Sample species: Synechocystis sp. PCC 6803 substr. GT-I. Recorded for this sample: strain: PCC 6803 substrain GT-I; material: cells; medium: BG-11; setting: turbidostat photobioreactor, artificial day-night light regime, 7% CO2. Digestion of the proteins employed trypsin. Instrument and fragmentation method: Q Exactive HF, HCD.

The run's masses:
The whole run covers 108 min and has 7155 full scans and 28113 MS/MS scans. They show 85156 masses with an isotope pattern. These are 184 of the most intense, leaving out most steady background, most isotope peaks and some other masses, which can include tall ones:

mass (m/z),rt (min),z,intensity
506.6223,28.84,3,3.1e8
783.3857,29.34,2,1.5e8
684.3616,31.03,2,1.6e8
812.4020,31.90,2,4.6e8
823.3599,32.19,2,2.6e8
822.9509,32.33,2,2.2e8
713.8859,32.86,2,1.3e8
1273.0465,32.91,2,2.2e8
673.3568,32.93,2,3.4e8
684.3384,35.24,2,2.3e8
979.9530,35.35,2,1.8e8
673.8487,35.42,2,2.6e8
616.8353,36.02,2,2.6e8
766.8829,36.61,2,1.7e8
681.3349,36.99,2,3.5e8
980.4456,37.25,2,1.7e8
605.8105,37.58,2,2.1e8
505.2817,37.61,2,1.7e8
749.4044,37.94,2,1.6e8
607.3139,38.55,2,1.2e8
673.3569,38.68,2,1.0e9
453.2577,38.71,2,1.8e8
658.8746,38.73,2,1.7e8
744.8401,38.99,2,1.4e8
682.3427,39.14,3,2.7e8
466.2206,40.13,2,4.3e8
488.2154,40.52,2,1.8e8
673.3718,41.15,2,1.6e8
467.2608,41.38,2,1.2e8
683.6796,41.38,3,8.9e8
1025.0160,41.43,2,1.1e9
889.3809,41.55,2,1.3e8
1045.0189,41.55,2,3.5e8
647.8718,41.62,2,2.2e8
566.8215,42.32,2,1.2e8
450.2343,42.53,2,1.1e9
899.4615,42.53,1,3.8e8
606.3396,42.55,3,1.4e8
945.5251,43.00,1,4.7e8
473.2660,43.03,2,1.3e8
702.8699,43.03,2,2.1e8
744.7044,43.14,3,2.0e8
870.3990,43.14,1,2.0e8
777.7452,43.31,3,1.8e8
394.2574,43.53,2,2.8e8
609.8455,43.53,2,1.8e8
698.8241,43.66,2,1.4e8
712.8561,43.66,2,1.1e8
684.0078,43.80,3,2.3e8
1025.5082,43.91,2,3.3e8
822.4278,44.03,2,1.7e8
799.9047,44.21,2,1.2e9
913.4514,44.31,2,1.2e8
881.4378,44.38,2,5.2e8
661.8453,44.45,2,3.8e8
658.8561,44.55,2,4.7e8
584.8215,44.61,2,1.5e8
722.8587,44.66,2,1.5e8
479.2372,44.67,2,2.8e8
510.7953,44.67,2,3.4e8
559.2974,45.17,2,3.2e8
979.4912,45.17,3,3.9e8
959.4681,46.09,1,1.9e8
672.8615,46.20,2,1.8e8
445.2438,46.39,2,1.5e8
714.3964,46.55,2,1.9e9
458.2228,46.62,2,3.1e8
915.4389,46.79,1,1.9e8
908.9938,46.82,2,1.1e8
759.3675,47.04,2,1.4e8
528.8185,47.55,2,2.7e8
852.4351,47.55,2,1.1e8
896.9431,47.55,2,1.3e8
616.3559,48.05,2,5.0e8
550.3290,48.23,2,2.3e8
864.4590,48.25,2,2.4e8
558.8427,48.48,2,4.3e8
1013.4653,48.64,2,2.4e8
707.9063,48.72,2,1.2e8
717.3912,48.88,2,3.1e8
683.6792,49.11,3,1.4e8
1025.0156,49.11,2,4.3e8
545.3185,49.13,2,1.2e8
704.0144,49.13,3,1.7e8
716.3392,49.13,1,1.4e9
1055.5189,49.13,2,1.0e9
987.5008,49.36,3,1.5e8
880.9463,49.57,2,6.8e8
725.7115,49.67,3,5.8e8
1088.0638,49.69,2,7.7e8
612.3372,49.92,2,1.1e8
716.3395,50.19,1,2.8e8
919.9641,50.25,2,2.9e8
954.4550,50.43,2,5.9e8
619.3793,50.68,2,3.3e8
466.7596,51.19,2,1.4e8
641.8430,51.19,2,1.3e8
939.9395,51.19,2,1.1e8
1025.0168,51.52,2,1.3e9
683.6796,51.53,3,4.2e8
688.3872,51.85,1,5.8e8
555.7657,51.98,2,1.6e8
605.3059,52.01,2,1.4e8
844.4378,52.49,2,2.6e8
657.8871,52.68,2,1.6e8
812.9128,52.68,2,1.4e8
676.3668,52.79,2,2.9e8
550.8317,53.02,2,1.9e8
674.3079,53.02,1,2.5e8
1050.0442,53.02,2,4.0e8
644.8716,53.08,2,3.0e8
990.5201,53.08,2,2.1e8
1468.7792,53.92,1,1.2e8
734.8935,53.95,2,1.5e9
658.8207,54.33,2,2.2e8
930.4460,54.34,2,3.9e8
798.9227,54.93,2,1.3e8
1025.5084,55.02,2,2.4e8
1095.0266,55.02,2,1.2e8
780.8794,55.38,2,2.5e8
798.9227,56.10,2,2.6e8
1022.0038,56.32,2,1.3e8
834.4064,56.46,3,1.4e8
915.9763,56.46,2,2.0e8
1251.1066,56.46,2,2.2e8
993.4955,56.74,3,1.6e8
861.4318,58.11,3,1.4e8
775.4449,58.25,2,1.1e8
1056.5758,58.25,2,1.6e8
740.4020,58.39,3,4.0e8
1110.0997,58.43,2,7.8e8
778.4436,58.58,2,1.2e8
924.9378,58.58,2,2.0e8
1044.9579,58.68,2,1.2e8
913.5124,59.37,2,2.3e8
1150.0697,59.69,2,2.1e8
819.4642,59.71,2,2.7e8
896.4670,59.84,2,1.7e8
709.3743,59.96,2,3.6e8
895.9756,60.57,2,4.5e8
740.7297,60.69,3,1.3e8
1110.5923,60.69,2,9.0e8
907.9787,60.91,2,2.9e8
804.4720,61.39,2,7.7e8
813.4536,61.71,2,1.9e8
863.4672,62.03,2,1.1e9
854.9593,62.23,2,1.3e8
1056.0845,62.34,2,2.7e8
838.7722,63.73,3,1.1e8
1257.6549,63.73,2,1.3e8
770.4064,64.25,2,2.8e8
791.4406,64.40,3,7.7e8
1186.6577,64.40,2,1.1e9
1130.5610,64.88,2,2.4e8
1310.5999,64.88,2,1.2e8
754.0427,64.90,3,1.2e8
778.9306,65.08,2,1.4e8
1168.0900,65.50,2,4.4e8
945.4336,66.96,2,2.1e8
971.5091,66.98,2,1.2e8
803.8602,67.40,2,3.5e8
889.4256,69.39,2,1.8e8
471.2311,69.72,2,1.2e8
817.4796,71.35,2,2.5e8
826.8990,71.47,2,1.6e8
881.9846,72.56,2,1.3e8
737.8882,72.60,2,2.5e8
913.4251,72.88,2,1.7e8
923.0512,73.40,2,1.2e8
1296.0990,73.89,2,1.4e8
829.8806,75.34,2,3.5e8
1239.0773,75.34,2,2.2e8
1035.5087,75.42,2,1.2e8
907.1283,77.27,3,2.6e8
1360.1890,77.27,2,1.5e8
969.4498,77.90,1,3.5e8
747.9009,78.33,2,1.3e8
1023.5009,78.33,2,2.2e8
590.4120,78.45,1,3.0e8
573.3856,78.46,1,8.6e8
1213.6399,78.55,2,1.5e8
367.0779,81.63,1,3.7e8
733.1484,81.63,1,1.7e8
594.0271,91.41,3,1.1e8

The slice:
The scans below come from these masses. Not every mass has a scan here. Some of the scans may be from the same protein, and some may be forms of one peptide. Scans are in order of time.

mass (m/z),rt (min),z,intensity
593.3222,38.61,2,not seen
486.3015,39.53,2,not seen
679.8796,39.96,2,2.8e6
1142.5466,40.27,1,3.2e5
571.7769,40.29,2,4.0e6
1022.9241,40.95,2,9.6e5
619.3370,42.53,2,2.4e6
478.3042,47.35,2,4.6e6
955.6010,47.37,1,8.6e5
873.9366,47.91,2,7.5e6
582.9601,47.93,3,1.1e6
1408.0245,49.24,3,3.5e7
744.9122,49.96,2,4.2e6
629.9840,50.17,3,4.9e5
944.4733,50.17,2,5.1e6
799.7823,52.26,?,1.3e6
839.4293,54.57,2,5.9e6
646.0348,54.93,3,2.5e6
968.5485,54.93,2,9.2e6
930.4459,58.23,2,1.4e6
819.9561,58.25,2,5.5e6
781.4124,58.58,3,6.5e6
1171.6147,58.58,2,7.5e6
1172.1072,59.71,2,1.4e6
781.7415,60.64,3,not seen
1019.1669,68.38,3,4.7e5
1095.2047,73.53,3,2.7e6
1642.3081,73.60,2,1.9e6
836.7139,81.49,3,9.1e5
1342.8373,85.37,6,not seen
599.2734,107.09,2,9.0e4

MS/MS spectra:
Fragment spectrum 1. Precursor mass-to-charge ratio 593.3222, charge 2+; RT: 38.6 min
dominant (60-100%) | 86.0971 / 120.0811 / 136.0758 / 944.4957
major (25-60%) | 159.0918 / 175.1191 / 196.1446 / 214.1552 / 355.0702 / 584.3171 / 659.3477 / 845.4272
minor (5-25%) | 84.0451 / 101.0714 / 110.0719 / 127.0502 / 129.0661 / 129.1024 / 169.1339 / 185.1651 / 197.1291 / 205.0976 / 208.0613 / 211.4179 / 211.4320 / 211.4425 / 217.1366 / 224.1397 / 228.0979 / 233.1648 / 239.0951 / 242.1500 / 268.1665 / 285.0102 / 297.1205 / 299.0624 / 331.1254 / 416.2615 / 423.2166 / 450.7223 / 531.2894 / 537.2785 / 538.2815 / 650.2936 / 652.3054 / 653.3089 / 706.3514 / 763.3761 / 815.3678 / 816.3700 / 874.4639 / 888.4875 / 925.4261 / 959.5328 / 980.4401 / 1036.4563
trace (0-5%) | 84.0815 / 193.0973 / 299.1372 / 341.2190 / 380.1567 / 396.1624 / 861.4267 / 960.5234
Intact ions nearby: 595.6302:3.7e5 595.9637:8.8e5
Proposed sequence: QIVWQDQIR
Match probability: 99%
Identified fragments: 86.0971 immonium L/I; 944.4957 y7; 845.4272 y6; 214.1552 a2; 659.3477 y5; 584.3171 parent-H2O²⁺; 175.1191 y1; 159.0918 immonium W; 242.1500 b2; 531.2894 y4; 224.1397 b2-H2O; 416.2615 y3; 423.2166 y6²⁺; 84.0451 immonium Q-NH3; 101.0714 a1; 341.2190 b3

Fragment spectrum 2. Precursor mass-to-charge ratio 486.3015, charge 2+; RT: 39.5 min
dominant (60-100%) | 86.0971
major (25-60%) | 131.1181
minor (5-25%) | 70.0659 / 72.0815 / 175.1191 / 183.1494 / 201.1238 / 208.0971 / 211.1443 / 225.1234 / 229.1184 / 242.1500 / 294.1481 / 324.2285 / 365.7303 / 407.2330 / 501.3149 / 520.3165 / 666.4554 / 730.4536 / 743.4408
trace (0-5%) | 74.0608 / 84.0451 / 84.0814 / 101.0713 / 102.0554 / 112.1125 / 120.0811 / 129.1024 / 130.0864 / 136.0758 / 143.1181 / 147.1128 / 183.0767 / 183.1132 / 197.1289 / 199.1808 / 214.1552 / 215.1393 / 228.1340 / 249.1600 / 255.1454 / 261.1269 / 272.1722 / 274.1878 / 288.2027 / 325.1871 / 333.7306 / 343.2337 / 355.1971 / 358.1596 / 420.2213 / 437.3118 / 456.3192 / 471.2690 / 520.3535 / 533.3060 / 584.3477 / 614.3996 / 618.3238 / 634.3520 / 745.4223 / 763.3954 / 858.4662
Proposed sequence: LQPLILM(ox)K
Match probability: 99%
Identified fragments: 86.0971 immonium L/I; 730.4536 y6; 242.1500 b2; 666.4554 y6-CH4SO; 70.0659 immonium P; 365.7303 y6²⁺; 225.1234 b2-NH3; 211.1443 internal PL; 183.1494 internal PL-CO; 407.2330 y3; 324.2285 internal PLI; 294.1481 y2; 520.3165 y4; 129.1024 y1-H2O; 147.1128 y1; 437.3118 internal PLIL; 343.2337 y3-CH4SO; 84.0451 immonium Q-NH3; 101.0713 immonium Q; 333.7306 y6-CH4SO²⁺; 456.3192 y4-CH4SO; 214.1552 a2; 130.0864 y1-NH3; 584.3477 internal PLILM(ox); 84.0814 immonium K-NH3; 261.1269 internal LM(ox)

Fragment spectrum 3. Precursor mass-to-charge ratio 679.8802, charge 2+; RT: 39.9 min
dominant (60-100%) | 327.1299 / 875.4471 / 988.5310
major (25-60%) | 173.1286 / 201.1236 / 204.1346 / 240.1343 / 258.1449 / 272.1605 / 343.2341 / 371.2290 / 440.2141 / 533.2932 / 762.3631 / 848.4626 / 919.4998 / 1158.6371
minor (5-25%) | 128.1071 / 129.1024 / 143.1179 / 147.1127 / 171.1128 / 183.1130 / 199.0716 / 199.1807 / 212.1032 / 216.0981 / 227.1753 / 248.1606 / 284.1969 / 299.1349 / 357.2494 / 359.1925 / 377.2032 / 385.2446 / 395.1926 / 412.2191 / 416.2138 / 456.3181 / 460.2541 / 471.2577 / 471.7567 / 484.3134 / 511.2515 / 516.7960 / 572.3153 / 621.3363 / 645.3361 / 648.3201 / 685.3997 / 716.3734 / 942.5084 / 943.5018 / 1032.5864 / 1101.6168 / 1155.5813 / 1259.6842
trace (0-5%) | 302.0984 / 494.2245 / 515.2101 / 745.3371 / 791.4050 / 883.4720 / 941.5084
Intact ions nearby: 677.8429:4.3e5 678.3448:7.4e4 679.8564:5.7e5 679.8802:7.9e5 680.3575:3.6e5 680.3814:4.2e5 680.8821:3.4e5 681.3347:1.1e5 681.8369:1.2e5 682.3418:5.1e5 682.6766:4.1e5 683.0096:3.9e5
Proposed sequence: VTGLIINDGVETK
Match probability: 99%
Identified fragments: 875.4471 y8; 988.5310 y9; 240.1343 b3-H2O; 762.3631 y7; 343.2341 a4; 1158.6371 y11; 173.1286 a2; 201.1236 b2; 371.2290 b4; 272.1605 internal TGL; 533.2932 y5; 258.1449 b3; 385.2446 internal TGLI; 648.3201 y6; 377.2032 y3; 248.1606 y2; 484.3134 b5; 284.1969 internal GLI; 143.1179 internal GL-CO; 359.1925 y3-H2O; 1259.6842 y12; 456.3181 a5; 129.1024 y1-H2O; 199.1807 internal LI-CO; 147.1127 y1; 621.3363 y12-H2O²⁺; 183.1130 b2-H2O; 227.1753 internal LI; 171.1128 internal GL; 1101.6168 y10; 745.3371 y7-NH3

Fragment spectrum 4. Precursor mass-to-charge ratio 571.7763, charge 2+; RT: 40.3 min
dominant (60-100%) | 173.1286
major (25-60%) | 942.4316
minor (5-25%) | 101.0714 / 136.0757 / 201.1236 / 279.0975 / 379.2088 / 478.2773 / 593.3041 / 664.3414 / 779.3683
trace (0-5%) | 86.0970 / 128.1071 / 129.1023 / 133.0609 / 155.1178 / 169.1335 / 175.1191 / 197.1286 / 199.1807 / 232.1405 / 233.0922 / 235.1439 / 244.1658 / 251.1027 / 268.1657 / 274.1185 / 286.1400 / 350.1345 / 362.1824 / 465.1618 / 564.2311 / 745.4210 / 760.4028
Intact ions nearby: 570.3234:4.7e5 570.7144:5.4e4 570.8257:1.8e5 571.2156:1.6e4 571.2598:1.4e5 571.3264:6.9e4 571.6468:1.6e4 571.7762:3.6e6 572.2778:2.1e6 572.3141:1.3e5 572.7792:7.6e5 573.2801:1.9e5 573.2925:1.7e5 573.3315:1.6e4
Proposed sequence: TVYDADVFGR
Match probability: 99%
Identified fragments: 173.1286 a2; 942.4316 y8; 201.1236 b2; 664.3414 y6; 136.0757 immonium Y; 779.3683 y7; 478.2773 y4; 593.3041 y5; 279.0975 internal YD; 379.2088 y3; 251.1027 internal YD-CO; 175.1191 y1; 232.1405 y2; 465.1618 internal YDAD; 362.1824 y3-NH3; 350.1345 internal YDA; 286.1400 internal ADV

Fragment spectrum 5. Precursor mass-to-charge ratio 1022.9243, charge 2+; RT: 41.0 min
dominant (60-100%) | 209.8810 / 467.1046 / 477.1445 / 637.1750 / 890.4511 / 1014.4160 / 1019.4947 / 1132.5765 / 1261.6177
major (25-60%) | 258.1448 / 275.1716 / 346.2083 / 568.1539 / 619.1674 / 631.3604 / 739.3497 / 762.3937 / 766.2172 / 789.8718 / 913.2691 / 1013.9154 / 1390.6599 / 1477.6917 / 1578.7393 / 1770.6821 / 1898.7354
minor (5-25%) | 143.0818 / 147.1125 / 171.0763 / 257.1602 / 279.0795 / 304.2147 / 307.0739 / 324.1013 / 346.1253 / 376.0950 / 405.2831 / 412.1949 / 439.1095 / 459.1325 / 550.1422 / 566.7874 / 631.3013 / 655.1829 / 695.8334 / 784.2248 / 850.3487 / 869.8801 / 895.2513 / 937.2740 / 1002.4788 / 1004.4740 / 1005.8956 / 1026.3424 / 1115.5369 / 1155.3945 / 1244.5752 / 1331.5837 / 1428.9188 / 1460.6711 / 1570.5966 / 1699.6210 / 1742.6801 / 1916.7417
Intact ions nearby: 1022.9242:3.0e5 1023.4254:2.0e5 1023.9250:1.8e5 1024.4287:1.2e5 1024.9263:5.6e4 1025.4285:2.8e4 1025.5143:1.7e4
Proposed sequence: unidentified

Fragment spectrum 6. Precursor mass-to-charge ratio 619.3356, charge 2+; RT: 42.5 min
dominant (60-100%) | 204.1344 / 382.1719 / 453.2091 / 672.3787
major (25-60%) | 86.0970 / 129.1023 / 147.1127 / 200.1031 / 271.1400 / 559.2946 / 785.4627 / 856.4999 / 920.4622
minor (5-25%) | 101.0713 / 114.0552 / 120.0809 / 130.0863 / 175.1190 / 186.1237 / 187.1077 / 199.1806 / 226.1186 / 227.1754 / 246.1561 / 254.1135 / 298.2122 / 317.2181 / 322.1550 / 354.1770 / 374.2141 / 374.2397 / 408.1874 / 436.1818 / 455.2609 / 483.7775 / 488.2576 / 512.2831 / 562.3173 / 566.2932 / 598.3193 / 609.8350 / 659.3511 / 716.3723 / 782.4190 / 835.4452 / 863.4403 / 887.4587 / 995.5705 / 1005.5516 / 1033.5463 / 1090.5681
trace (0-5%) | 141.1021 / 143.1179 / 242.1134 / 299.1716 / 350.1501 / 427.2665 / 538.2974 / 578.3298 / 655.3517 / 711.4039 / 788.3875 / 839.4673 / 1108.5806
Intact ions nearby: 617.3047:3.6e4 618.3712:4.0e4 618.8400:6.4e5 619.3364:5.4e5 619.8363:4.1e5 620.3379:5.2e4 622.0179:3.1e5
Proposed sequence: (pyro)-QAAQAILANQAR
Match probability: 99%
Identified fragments: 672.3787 y6; 453.2091 b5; 382.1719 b4; 559.2946 y5; 785.4627 y7; 86.0970 immonium L/I; 856.4999 y8; 200.1031 internal AQ; 271.1400 internal AAQ; 488.2576 y4; 101.0713 immonium Q; 254.1135 b3; 566.2932 b6; 175.1190 y1; 227.1754 internal IL; 199.1806 internal IL-CO; 226.1186 a3; 354.1770 a4; 436.1818 b5-NH3; 298.2122 internal AIL; 246.1561 y2; 374.2141 y3; 655.3517 y6-NH3; 538.2974 a6; 839.4673 y8-NH3; 299.1716 internal LAN

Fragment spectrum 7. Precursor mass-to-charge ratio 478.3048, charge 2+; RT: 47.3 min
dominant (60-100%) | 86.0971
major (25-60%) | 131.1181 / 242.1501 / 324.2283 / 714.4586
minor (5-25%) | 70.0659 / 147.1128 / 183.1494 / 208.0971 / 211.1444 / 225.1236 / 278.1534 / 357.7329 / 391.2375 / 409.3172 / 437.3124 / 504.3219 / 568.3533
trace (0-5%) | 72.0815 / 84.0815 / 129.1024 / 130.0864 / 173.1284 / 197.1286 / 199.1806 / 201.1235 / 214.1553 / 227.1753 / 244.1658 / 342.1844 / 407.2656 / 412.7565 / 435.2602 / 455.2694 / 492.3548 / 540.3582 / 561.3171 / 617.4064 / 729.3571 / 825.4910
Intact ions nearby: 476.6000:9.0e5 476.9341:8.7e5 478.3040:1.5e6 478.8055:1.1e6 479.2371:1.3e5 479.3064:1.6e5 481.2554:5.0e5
Relative to scan 2, the neutral mass is about 15.99 Da lighter. The peaks in common include that scan's b2 and y1. Shifted by that mass, divided by the ion's charge: that scan's y2 to 278.1534, y3 to 391.2375, y4 to 504.3219, y6 to 714.4586, y6²⁺ to 357.7329.
Proposed sequence: LQPLILMK
Match probability: 99%
Identified fragments: 86.0971 immonium L/I; 714.4586 y6; 242.1501 b2; 324.2283 internal PLI; 225.1236 b2-NH3; 211.1444 internal PL; 437.3124 internal PLIL; 391.2375 y3; 357.7329 y6²⁺; 504.3219 y4; 183.1494 internal PL-CO; 147.1128 y1; 70.0659 immonium P; 278.1534 y2; 568.3533 internal PLILM; 214.1553 a2; 129.1024 y1-H2O; 617.4064 y5; 227.1753 internal LI; 825.4910 y7-NH3; 130.0864 y1-NH3; 84.0815 immonium K-NH3; 199.1806 internal LI-CO; 435.2602 b4-NH3

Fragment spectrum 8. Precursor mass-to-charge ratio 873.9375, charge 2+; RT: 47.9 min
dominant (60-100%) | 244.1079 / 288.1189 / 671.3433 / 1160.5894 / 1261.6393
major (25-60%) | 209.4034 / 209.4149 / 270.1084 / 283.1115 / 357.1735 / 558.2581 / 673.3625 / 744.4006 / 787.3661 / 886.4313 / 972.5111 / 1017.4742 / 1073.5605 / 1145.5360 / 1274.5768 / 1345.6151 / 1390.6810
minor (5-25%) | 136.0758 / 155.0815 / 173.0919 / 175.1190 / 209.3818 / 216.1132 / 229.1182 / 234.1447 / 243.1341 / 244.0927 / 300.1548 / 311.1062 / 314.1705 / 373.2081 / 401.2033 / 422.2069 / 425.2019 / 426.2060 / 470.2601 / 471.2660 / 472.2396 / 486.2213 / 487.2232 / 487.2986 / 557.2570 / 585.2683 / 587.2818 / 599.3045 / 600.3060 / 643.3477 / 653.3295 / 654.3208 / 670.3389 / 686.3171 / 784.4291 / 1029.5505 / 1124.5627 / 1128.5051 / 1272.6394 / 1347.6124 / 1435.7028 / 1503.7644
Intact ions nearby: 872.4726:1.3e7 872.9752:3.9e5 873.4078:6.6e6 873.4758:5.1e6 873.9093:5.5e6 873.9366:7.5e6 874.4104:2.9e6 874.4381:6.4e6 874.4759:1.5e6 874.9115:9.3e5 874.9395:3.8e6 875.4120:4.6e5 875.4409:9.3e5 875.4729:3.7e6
Proposed sequence: GWLETSTVEAGELAQR
Match probability: 99%
Identified fragments: 244.1079 b2; 1261.6393 y12; 1160.5894 y11; 972.5111 y9; 1073.5605 y10; 744.4006 y7; 1390.6810 y13; 673.3625 y6; 401.2033 internal TVEA; 314.1705 internal ELA; 300.1548 internal VEA; 487.2986 y4; 1503.7644 y14; 175.1190 y1; 587.2818 b5; 216.1132 a2

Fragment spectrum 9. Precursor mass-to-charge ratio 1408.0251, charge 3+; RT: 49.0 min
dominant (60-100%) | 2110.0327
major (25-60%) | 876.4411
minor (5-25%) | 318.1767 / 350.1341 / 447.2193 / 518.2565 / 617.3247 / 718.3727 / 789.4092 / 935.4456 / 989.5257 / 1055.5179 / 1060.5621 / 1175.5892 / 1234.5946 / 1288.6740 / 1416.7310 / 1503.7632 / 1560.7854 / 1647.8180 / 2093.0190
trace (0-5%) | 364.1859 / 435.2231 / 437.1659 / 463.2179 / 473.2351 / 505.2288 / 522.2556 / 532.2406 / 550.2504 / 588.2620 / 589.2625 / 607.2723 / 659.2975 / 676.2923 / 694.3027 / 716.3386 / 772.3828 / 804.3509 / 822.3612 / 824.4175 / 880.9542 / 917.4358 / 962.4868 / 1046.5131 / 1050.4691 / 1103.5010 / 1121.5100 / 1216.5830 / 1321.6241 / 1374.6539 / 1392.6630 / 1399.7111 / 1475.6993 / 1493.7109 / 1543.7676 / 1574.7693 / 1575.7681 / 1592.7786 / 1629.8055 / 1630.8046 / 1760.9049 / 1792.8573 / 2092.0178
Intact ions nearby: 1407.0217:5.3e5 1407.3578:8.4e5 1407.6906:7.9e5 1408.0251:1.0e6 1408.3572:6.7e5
Proposed sequence: none found

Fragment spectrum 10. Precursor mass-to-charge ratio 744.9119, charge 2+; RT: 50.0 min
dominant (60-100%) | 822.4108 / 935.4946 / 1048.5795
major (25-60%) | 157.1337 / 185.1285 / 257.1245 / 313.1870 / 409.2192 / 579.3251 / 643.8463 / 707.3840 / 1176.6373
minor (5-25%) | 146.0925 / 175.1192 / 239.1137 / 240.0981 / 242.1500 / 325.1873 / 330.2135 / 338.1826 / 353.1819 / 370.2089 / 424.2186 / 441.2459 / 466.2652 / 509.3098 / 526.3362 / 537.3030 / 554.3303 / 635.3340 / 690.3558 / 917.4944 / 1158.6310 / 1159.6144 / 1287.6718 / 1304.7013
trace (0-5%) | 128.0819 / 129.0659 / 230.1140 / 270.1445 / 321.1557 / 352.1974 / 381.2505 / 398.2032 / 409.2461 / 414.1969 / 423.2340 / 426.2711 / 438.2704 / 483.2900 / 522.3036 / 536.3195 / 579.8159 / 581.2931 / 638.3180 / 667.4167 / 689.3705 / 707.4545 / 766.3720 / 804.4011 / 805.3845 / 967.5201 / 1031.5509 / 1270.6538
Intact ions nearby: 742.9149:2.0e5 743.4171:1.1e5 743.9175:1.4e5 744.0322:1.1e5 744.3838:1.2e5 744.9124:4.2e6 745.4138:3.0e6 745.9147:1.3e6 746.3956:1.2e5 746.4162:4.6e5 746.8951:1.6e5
Proposed sequence: AIQQLLDQGLAYR
Match probability: 99%
Identified fragments: 935.4946 y8; 822.4108 y7; 1048.5795 y9; 157.1337 a2; 707.3840 y6; 1176.6373 y10; 643.8463 y11-H2O²⁺; 257.1245 internal QQ; 313.1870 b3; 185.1285 b2; 409.2192 y3; 579.3251 y5; 441.2459 b4; 1304.7013 y11; 554.3303 b5; 1159.6144 y10-NH3; 175.1192 y1; 338.1826 y2; 1287.6718 y11-NH3; 370.2089 internal IQQ; 242.1500 internal IQ; 690.3558 y6-NH3; 424.2186 b4-NH3; 1158.6310 y10-H2O; 526.3362 a5; 537.3030 b5-NH3; 522.3036 y4; 805.3845 y7-NH3; 579.8159 y10-H2O²⁺; 423.2340 b4-H2O; 414.1969 internal LDQG; 536.3195 b5-H2O; 667.4167 b6; 804.4011 y7-H2O; 967.5201 b9; 1031.5509 y9-NH3; 321.1557 y2-NH3; 483.2900 internal IQQL

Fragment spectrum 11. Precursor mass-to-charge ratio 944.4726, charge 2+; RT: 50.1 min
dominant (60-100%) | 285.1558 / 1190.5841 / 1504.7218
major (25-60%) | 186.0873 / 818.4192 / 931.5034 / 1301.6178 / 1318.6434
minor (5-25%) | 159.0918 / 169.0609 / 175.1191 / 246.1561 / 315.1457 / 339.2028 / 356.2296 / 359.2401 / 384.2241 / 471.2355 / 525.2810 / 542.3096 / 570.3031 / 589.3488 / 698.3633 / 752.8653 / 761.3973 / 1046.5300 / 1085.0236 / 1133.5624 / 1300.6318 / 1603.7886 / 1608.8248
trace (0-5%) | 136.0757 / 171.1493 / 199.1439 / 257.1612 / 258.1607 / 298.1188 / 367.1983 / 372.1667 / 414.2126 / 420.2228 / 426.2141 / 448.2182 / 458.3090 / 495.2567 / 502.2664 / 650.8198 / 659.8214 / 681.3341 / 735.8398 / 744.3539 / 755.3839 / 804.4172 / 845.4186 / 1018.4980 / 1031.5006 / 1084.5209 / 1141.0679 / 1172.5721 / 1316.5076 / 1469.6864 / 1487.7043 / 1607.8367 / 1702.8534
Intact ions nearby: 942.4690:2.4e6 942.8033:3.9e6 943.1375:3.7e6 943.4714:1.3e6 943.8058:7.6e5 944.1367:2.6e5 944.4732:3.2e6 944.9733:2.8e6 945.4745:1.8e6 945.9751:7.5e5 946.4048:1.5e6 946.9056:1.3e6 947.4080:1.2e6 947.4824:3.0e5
Proposed sequence: GQVVWQGSDLGGDMVIAR
Match probability: 99%
Identified fragments: 1190.5841 y12; 285.1558 b3; 1504.7218 y14; 186.0873 b2; 1318.6434 y13; 818.4192 y8; 931.5034 y9; 1301.6178 y13-NH3; 384.2241 b4; 1133.5624 y11; 1603.7886 y15; 589.3488 y5; 570.3031 b5; 1046.5300 y10; 359.2401 y3; 159.0918 immonium W; 246.1561 y2; 315.1457 internal WQ; 356.2296 a4; 761.3973 y7; 1300.6318 y13-H2O; 471.2355 internal VWQG; 169.0609 b2-NH3; 175.1191 y1; 542.3096 a5; 752.8653 y14²⁺; 698.3633 b6; 372.1667 internal WQG; 199.1439 internal VV; 171.1493 internal VV-CO; 458.3090 y4; 744.3539 y14-NH3²⁺; 367.1983 b4-NH3; 681.3341 b6-NH3; 659.8214 y13²⁺; 1172.5721 y12-H2O; 650.8198 y13-H2O²⁺; 257.1612 a3; 414.2126 internal VWQ; 755.3839 b7; 1702.8534 y16; 1487.7043 y14-NH3

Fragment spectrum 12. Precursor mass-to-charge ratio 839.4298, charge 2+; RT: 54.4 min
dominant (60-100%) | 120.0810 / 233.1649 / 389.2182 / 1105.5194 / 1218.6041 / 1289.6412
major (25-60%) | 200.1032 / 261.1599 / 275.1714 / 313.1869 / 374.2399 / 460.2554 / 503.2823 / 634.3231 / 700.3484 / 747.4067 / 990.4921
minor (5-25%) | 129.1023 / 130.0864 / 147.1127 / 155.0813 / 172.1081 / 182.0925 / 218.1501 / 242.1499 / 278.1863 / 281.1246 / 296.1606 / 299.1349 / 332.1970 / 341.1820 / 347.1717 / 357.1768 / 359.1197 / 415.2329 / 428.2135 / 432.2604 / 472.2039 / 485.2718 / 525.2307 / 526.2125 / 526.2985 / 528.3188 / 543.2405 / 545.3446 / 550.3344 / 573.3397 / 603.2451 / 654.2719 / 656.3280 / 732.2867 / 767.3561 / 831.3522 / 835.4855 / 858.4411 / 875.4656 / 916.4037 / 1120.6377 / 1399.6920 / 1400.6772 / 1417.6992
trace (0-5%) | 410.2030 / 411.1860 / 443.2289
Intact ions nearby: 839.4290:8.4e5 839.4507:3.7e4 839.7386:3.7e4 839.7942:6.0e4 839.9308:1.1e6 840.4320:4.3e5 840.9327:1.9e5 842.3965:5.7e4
Proposed sequence: FLQALDDQLMEVGAK
Match probability: 99%
Identified fragments: 233.1649 a2; 1105.5194 y10; 1289.6412 y12; 120.0810 immonium F; 1218.6041 y11; 389.2182 b3; 275.1714 y3; 374.2399 y4; 261.1599 b2; 634.3231 y6; 700.3484 y13-H2O²⁺; 460.2554 b4; 990.4921 y9; 503.2823 y5; 200.1032 internal QA; 747.4067 y7; 313.1869 internal LQA; 875.4656 y8; 1400.6772 y13-NH3; 242.1499 internal LQ; 147.1127 y1; 1417.6992 y13; 172.1081 internal QA-CO; 472.2039 internal LDDQ; 129.1023 y1-H2O; 858.4411 y8-NH3; 218.1501 y2; 359.1197 internal DDQ; 130.0864 y1-NH3; 432.2604 a4; 545.3446 a5; 357.1768 internal DQL; 1399.6920 y13-H2O; 428.2135 internal QALD; 573.3397 b5; 485.2718 y5-H2O; 443.2289 b4-NH3

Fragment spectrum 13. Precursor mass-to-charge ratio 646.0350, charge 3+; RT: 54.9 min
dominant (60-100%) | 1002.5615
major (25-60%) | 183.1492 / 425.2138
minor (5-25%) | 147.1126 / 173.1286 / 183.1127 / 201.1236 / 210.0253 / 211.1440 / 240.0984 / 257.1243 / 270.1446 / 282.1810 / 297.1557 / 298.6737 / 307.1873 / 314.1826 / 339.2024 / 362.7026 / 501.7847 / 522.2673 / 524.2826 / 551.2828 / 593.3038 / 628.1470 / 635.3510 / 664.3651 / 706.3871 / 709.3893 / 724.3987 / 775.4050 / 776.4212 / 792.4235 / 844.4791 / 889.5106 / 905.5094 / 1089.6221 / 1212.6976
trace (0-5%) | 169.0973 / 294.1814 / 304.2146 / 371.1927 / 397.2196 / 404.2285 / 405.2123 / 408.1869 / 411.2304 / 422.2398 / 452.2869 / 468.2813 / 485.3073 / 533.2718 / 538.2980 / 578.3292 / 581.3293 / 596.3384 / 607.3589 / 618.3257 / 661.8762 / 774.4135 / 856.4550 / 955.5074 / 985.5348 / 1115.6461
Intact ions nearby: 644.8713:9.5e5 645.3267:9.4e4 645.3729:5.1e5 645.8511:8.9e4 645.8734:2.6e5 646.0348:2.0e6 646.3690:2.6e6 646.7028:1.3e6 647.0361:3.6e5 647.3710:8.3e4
Proposed sequence: ISVPAQQPLPLQLEQFK
Match probability: 99%
Identified fragments: 1002.5615 y8; 425.2138 internal PAQQ; 183.1492 internal PL-CO; 724.3987 b7; 1212.6976 y10; 297.1557 internal PAQ; 173.1286 a2; 501.7847 y8²⁺; 201.1236 b2; 282.1810 b3-H2O; 706.3871 b7-H2O; 339.2024 internal QPL; 792.4235 y6; 664.3651 y5; 635.3510 internal PAQQPL; 551.2828 y4; 905.5094 y7; 775.4050 y6-NH3; 211.1440 internal PL; 709.3893 internal PLQLEQ; 522.2673 internal PAQQP; 257.1243 internal QQ; 183.1127 b2-H2O; 147.1126 y1; 468.2813 b5; 422.2398 y3; 294.1814 y2; 581.3293 internal PLQLE; 985.5348 y8-NH3; 452.2869 internal LPLQ; 371.1927 internal QLE; 596.3384 b6; 169.0973 internal PA; 578.3292 b6-H2O; 405.2123 y3-NH3; 774.4135 y6-H2O; 1115.6461 y9; 533.2718 y4-H2O; 661.8762 y11-H2O²⁺; 404.2285 y3-H2O

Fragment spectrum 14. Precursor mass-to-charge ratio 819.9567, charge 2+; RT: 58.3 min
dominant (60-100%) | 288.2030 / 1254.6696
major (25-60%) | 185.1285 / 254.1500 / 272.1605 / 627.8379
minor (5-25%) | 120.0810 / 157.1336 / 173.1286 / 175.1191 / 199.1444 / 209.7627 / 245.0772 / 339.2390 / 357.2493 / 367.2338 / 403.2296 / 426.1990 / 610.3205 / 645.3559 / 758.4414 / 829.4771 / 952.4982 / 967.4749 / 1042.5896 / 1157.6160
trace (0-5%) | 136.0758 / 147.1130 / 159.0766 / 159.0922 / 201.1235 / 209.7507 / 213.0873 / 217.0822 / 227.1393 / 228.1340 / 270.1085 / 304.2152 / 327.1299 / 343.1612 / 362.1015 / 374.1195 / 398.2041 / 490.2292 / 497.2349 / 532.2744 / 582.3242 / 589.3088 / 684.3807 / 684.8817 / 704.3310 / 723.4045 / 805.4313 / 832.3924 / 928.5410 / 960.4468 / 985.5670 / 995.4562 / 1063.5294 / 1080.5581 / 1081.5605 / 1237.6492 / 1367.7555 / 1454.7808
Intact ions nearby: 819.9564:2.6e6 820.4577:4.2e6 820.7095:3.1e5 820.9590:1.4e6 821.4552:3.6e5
Proposed sequence: none found

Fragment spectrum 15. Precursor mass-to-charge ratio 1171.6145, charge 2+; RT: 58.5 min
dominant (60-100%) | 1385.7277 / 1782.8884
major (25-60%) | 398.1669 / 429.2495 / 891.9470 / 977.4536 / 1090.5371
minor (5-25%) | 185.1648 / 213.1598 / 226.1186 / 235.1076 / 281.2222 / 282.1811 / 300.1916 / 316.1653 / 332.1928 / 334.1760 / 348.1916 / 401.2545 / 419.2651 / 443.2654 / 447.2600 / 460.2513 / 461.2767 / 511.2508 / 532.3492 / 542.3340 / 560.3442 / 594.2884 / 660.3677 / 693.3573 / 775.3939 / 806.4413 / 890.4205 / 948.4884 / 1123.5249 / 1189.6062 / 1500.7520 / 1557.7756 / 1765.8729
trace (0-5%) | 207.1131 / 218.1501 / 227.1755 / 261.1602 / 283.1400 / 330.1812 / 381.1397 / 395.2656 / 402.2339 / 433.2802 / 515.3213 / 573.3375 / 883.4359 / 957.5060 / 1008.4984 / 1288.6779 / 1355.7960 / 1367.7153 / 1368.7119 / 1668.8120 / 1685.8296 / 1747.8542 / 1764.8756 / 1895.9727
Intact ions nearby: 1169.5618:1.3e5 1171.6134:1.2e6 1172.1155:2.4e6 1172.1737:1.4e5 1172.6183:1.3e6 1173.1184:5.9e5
Proposed sequence: LVSFLPQGDPVVISDDSLGANAK
Match probability: 99%
Identified fragments: 1782.8884 y18; 1385.7277 y14; 891.9470 y18²⁺; 398.1669 internal PQGD; 977.4536 y10; 1090.5371 y11; 429.2495 b4-H2O; 348.1916 internal SFL; 1557.7756 y16; 447.2600 b4; 1189.6062 y12; 532.3492 a5; 213.1598 b2; 419.2651 a4; 560.3442 b5; 226.1186 internal PQ; 300.1916 b3; 282.1811 b3-H2O; 660.3677 y7; 460.2513 y5; 235.1076 internal SF; 775.3939 y8; 1765.8729 y18-NH3; 594.2884 internal PQGDPV; 316.1653 internal VSF-H2O; 1500.7520 y15; 334.1760 internal VSF; 185.1648 a2; 948.4884 y19²⁺; 332.1928 y3; 542.3340 b5-H2O; 890.4205 y9; 207.1131 internal SF-CO; 283.1400 internal PQG; 1764.8756 y18-H2O; 330.1812 internal SFL-H2O; 883.4359 y18-NH3²⁺; 1668.8120 y17-NH3; 1895.9727 y19; 1685.8296 y17; 957.5060 b9; 261.1602 internal FL; 1368.7119 y14-NH3; 218.1501 y2; 573.3375 y6; 1288.6779 y13; 1367.7153 y14-H2O

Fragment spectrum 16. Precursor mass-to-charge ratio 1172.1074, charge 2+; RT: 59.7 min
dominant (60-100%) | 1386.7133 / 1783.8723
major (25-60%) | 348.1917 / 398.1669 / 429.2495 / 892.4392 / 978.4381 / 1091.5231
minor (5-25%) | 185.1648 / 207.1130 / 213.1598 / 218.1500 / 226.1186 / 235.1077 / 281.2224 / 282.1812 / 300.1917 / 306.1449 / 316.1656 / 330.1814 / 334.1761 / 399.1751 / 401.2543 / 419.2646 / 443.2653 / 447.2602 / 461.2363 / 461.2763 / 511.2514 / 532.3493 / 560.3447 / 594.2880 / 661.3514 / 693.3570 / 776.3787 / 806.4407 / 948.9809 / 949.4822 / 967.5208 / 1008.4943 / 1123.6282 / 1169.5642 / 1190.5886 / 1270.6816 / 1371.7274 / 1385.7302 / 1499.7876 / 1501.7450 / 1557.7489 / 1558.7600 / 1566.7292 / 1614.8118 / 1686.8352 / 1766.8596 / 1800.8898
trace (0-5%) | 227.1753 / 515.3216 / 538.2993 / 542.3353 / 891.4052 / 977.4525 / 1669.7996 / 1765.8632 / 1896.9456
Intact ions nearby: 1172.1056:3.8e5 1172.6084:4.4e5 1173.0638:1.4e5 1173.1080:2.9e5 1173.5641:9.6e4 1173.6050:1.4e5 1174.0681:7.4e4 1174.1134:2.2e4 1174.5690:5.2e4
Compared with scan 15, this peptide measures about 0.99 Da heavier. The peaks in common include scan 15's b2, b3, b4, b5 and y2. Moved by the same mass: that scan's y5 to 461.2363, y7 to 661.3514, y8 to 776.3787, y9 to 891.4052, y10 to 978.4381.
Proposed sequence: LVSFLPQGDPVVISDDSLGAN(deam)AK
Match probability: 95%
Identified fragments: 1783.8723 y18; 1386.7133 y14; 892.4392 y18²⁺; 398.1669 internal PQGD; 978.4381 y10; 429.2495 b4-H2O; 348.1917 internal SFL; 1091.5231 y11; 447.2602 b4; 1558.7600 y16; 1190.5886 y12; 532.3493 a5; 235.1077 internal SF; 213.1598 b2; 419.2646 a4; 560.3447 b5; 300.1917 b3; 282.1812 b3-H2O; 661.3514 y7; 226.1186 internal PQ; 949.4822 y19²⁺+i; 218.1500 y2; 316.1656 internal VSF-H2O; 776.3787 y8; 461.2363 y5; 594.2880 internal PQGDPV; 185.1648 a2; 1501.7450 y15; 1766.8596 y18-NH3; 334.1761 internal VSF; 948.9809 y19²⁺; 207.1130 internal SF-CO; 330.1814 internal SFL-H2O; 1669.7996 y17-NH3; 1765.8632 y18-H2O; 542.3353 b5-H2O; 891.4052 y9; 1896.9456 y19

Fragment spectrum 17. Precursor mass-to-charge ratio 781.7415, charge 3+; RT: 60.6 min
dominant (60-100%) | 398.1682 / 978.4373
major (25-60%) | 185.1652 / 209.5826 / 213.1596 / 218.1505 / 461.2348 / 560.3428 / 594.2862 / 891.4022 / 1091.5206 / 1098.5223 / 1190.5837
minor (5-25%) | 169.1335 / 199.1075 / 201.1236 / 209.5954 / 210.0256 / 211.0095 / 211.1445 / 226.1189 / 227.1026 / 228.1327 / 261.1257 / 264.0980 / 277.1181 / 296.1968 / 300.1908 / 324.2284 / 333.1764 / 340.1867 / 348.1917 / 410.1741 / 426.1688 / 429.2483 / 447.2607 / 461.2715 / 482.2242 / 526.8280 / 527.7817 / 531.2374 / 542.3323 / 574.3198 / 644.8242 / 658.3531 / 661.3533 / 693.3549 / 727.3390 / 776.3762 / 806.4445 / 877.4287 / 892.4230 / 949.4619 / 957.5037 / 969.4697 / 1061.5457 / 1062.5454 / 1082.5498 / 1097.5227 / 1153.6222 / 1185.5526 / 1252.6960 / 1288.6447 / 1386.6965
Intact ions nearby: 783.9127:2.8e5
Same neutral mass as scan 16, in a different charge state. Recurring here: that scan's y5, y7, y8, y9, y10, y11, y12 and y14.
Proposed sequence: LVSFLPQGDPVVISDDSLGAN(deam)AK
Match probability: 99%
Identified fragments: 978.4373 y10; 398.1682 internal PQGD; 1091.5206 y11; 185.1652 a2; 461.2348 y5; 218.1505 y2; 213.1596 b2; 891.4022 y9; 560.3428 b5; 594.2862 internal PQGDPV; 1190.5837 y12; 333.1764 y3; 957.5037 b9; 1153.6222 b11; 226.1189 internal PQ; 661.3533 y7; 776.3762 y8; 348.1917 internal SFL; 1252.6960 b12; 429.2483 b4-H2O; 300.1908 b3; 574.3198 y6; 1386.6965 y14; 296.1968 internal PVV; 542.3323 b5-H2O; 201.1236 y2-NH3; 447.2607 b4; 211.1445 internal LP

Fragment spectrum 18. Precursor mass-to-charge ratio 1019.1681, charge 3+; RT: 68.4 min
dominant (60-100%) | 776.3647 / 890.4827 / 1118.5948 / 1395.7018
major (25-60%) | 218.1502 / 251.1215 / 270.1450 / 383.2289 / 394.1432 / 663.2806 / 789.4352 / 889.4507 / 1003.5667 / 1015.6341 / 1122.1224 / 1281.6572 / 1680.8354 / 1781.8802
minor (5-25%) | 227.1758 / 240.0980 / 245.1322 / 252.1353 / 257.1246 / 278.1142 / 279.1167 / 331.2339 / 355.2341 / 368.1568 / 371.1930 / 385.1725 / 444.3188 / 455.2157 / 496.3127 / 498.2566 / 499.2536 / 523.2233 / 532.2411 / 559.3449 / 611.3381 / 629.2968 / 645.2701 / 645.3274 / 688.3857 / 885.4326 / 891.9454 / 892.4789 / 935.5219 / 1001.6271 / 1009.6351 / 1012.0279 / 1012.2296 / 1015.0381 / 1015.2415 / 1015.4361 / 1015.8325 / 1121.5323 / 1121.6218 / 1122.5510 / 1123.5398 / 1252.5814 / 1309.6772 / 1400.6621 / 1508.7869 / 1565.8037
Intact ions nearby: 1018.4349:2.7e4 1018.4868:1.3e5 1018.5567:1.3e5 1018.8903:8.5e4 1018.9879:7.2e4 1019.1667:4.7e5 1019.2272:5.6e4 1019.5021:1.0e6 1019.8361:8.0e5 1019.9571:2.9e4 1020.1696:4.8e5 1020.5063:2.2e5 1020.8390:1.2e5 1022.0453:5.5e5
Proposed sequence: MFDPTAIIEQQTN(deam)GINYDITTEDLIAK
Match probability: 98%
Identified fragments: 890.4827 y8; 776.3647 b7; 1118.5948 y10; 1395.7018 y12; 663.2806 b6; 1281.6572 y11; 1680.8354 y15; 383.2289 internal PTAI; 789.4352 y7; 1003.5667 y9; 889.4507 b8; 394.1432 b3; 270.1450 internal PTA; 218.1502 y2; 1781.8802 y16; 251.1215 a2; 645.2701 b6-H2O; 331.2339 y3; 1565.8037 y14; 688.3857 y6; 496.3127 internal PTAII; 559.3449 y5; 1508.7869 y13; 252.1353 internal PTA-H2O; 444.3188 y4; 257.1246 internal QQ; 385.1725 internal DPTA; 279.1167 b2; 499.2536 internal IEQQ; 278.1142 internal NY; 227.1758 internal II; 371.1930 internal IEQ

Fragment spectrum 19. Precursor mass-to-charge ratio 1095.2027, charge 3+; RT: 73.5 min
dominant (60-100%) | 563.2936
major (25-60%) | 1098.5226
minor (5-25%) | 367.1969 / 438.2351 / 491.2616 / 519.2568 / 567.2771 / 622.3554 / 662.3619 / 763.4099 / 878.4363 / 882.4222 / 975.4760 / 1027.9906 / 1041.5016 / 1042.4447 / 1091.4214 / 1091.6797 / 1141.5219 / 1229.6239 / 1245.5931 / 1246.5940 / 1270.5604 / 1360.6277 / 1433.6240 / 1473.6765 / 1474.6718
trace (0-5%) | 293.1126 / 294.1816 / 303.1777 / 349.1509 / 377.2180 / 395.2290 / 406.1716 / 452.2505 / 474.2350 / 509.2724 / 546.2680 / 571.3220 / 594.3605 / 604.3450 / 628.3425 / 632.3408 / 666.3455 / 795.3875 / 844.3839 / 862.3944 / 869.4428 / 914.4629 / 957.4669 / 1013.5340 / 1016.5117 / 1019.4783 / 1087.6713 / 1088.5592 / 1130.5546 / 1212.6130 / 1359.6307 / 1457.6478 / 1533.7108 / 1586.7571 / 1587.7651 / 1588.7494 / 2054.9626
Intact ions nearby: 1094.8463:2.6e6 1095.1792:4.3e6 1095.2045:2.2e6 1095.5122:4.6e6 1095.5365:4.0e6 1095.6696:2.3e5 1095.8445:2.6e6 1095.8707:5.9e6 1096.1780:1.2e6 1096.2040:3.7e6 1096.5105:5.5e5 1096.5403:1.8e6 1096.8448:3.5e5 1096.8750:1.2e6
Proposed sequence: ILDEMGPLFNVPPVTNIYEVC(cam)SEVEAYGK
Match probability: 99%
Identified fragments: 1027.9906 y18²⁺; 1229.6239 b11; 1433.6240 y12; 1042.4447 y9; 622.3554 internal PPVTNI; 1141.5219 y10; 882.4222 y8; 1270.5604 y11; 367.1969 y3; 438.2351 y4; 567.2771 y5; 294.1816 internal VPP; 395.2290 internal PPVT; 509.2724 internal PPVTN; 1016.5117 b9; 1130.5546 b10; 666.3455 y6; 795.3875 y7; 571.3220 internal PLFNV; 869.4428 b8; 2054.9626 y18; 1019.4783 y18-NH3²⁺

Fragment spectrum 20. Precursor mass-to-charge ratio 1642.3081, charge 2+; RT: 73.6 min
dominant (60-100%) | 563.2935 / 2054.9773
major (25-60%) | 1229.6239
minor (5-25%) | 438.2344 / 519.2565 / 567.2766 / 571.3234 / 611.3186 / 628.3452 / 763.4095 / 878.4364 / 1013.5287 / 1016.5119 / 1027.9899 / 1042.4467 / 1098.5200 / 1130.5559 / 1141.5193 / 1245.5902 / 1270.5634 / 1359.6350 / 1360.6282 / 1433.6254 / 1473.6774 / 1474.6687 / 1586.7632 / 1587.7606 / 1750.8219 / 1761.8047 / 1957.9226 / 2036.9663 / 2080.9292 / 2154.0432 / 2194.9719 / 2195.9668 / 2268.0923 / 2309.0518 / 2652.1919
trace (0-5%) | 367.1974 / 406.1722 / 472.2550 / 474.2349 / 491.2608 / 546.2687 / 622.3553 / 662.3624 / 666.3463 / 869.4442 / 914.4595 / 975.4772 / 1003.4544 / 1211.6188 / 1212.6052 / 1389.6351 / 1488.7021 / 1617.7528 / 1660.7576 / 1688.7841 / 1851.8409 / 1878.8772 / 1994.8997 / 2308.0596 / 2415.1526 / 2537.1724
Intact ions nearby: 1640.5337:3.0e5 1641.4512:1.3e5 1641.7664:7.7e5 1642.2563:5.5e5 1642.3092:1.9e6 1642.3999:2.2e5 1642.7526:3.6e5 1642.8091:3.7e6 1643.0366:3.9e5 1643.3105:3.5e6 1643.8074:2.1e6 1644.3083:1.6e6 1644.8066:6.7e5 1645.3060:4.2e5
The same neutral mass as scan 19, in a different charge state and at about the same time. The peaks in common include scan 19's y5, y6, y9, y10, y11, y12, y18 and y18²⁺.
Proposed sequence: ILDEMGPLFNVPPVTNIYEVC(cam)SEVEAYGK
Match probability: 90%
Identified fragments: 2054.9773 y18; 1229.6239 b11; 1042.4467 y9; 571.3234 internal PLFNV; 1027.9899 y18²⁺; 1130.5559 b10; 1761.8047 y15; 1433.6254 y12; 1957.9226 y17; 2154.0432 y19; 2268.0923 y20; 1141.5193 y10; 1270.5634 y11; 1016.5119 b9; 567.2766 y5; 2036.9663 y18-H2O; 438.2344 y4; 622.3553 internal PPVTNI; 869.4442 b8; 1660.7576 y14; 666.3463 y6; 472.2550 internal PLFN; 367.1974 y3; 1212.6052 b11-NH3; 2415.1526 y21; 1211.6188 b11-H2O
Probable second peptide in the scan: GYQGLIDDLLNSDEYLNNFGYDTVPYQR (2+, m/z 1641.77): 406.1722 b4; 519.2565 b5; 563.2935 y4; 662.3624 y5; 763.4095 y6; 878.4364 y7; 975.4772 b9; 1098.5200 y9; 1245.5902 y10; 1359.6350 y11; 1473.6774 y12; 1586.7632 y13; 1878.8772 y15; 2080.9292 y17; 2194.9719 y18; 2308.0596 y19

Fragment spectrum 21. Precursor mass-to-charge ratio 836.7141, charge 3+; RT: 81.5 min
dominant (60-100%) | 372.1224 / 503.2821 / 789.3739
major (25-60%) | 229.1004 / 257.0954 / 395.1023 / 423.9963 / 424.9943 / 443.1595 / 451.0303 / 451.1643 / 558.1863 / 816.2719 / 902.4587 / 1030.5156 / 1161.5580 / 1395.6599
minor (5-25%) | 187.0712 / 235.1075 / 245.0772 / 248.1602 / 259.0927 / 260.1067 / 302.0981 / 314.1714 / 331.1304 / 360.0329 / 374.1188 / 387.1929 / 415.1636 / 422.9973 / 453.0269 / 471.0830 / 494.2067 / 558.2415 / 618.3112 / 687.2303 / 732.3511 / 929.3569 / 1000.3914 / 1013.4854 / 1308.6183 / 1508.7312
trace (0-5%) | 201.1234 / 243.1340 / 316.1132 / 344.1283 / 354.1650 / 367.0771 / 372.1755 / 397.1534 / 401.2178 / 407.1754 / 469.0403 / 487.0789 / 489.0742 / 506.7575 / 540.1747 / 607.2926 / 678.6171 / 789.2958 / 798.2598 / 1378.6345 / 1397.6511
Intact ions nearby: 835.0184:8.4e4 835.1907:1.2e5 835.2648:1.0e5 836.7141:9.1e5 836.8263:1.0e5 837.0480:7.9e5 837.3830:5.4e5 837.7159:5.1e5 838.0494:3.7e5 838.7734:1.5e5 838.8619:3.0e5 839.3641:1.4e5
Proposed sequence: C(pyrocam)LDADEELAISFMQIGNDPSATK
Match probability: 75%
Identified fragments: 789.3739 y8; 503.2821 y5; 372.1224 b3; 902.4587 y9; 229.1004 a2; 443.1595 b4; 816.2719 b7; 558.1863 b5; 1395.6599 y13; 257.0954 b2; 1030.5156 y10; 1161.5580 y11; 374.1188 internal DEE; 687.2303 b6; 732.3511 y7; 302.0981 internal DAD; 1000.3914 b9; 245.0772 internal DE; 1013.4854 y10-NH3; 260.1067 internal MQ; 929.3569 b8; 259.0927 internal EE; 415.1636 a4; 248.1602 y2; 1308.6183 y12; 235.1075 internal SF; 494.2067 internal SFMQ; 1508.7312 y14; 314.1714 internal ELA; 187.0712 internal DA; 618.3112 y6; 316.1132 internal ADE; 506.7575 y10-H2O²⁺; 798.2598 b7-H2O; 540.1747 b5-H2O; 1378.6345 y13-NH3; 372.1755 internal EEL; 243.1340 internal EL; 201.1234 internal IS; 407.1754 internal FMQ; 344.1283 a3; 354.1650 internal EEL-H2O

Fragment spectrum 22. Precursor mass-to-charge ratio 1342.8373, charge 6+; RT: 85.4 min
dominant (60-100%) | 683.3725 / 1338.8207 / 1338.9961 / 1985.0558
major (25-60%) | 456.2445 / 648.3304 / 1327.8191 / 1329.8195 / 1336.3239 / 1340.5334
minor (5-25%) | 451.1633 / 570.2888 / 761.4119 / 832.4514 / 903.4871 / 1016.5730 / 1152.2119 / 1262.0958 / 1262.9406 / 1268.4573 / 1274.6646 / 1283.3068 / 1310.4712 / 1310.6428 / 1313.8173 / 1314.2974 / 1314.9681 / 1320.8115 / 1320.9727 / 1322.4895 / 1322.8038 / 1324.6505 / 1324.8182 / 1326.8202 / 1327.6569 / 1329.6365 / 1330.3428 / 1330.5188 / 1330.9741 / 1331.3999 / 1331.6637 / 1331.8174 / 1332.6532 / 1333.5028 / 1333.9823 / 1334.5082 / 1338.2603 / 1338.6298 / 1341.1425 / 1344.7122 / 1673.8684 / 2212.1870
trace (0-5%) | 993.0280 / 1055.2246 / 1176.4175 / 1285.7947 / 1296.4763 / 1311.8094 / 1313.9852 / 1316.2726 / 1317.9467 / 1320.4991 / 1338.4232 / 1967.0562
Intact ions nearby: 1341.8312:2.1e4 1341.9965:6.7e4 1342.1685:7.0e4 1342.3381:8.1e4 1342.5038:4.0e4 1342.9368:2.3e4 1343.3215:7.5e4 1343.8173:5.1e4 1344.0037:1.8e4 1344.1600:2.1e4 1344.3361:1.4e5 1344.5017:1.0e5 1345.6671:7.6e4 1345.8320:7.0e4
Proposed sequence: no reliable match

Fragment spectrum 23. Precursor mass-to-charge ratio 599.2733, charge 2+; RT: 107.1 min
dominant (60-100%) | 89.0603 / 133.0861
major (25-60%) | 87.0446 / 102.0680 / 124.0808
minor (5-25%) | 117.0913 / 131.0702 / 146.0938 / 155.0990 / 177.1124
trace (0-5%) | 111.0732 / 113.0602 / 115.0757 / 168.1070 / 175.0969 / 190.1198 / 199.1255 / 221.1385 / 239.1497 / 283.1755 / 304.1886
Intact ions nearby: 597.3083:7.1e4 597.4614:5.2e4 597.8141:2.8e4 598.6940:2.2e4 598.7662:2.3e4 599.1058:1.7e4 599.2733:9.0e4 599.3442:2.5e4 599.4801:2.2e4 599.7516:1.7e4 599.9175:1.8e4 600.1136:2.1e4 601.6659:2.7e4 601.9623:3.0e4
Proposed sequence: no reliable match

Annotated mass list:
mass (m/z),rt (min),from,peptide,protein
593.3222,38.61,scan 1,QIVWQDQIR,gltX
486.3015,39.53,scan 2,LQPLILM(ox)K,Slr1276 protein (P74188)
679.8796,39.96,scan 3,VTGLIINDGVETK,crtQ
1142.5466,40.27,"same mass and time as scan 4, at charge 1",TVYDADVFGR,Slr1273 protein (P74185)
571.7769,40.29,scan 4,TVYDADVFGR,Slr1273 protein (P74185)
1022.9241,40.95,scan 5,no label,-
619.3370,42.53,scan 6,(pyro)-QAAQAILANQAR,crtQ
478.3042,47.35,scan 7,LQPLILMK,Slr1276 protein (P74188)
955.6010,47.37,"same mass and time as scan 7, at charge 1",LQPLILMK,Slr1276 protein (P74188)
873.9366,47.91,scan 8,GWLETSTVEAGELAQR,hisA
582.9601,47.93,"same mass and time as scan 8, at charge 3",GWLETSTVEAGELAQR,hisA
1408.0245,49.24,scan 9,no label,-
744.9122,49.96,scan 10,AIQQLLDQGLAYR,gltX
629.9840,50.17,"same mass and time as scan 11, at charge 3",GQVVWQGSDLGGDMVIAR,gltX
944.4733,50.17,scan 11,GQVVWQGSDLGGDMVIAR,gltX
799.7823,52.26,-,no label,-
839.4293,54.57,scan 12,FLQALDDQLMEVGAK,Slr1338 protein (P74074)
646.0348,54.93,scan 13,ISVPAQQPLPLQLEQFK,Slr1273 protein (P74185)
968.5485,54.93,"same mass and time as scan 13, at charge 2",ISVPAQQPLPLQLEQFK,Slr1273 protein (P74185)
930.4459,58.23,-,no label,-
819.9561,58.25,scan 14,no label,-
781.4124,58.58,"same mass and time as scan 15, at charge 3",LVSFLPQGDPVVISDDSLGANAK,Slr1276 protein (P74188)
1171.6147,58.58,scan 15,LVSFLPQGDPVVISDDSLGANAK,Slr1276 protein (P74188)
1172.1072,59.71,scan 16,LVSFLPQGDPVVISDDSLGAN(deam)AK,Slr1276 protein (P74188)
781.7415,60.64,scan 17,LVSFLPQGDPVVISDDSLGAN(deam)AK,Slr1276 protein (P74188)
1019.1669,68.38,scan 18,MFDPTAIIEQQTN(deam)GINYDITTEDLIAK,Sll0614 protein (Q79F24)
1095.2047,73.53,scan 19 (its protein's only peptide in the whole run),ILDEMGPLFNVPPVTNIYEVC(cam)SEVEAYGK,Slr1437 protein (P73503) (rests on one peptide)
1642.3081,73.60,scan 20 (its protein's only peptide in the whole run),ILDEMGPLFNVPPVTNIYEVC(cam)SEVEAYGK,Slr1437 protein (P73503) (rests on one peptide)
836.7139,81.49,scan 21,C(pyrocam)LDADEELAISFMQIGNDPSATK (uncertain),"Slr1338 protein (P74074), if the peptide is right"
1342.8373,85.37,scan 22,no label,-
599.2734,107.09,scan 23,no label,-

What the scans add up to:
- Scans 1, 10 and 11: 3 peptides of Glutamate--tRNA ligase (gltX, Q55778). These scans cover residues 85-97 and 154-180 of its 483 residues.
- Scans 2, 7, 15, 16 and 17: 2 peptides of Slr1276 protein (slr1276, P74188). These scans cover residues 136-158 and 187-194 of its 275 residues.
- Scans 3 and 6: 2 peptides of Zeta-carotene desaturase (crtQ, P74306). These scans cover residues 257-269 and 469-480 of its 489 residues.
- Scans 4 and 13: 2 peptides of Slr1273 protein (slr1273, P74185). These scans cover residues 75-84 and 117-133 of its 146 residues.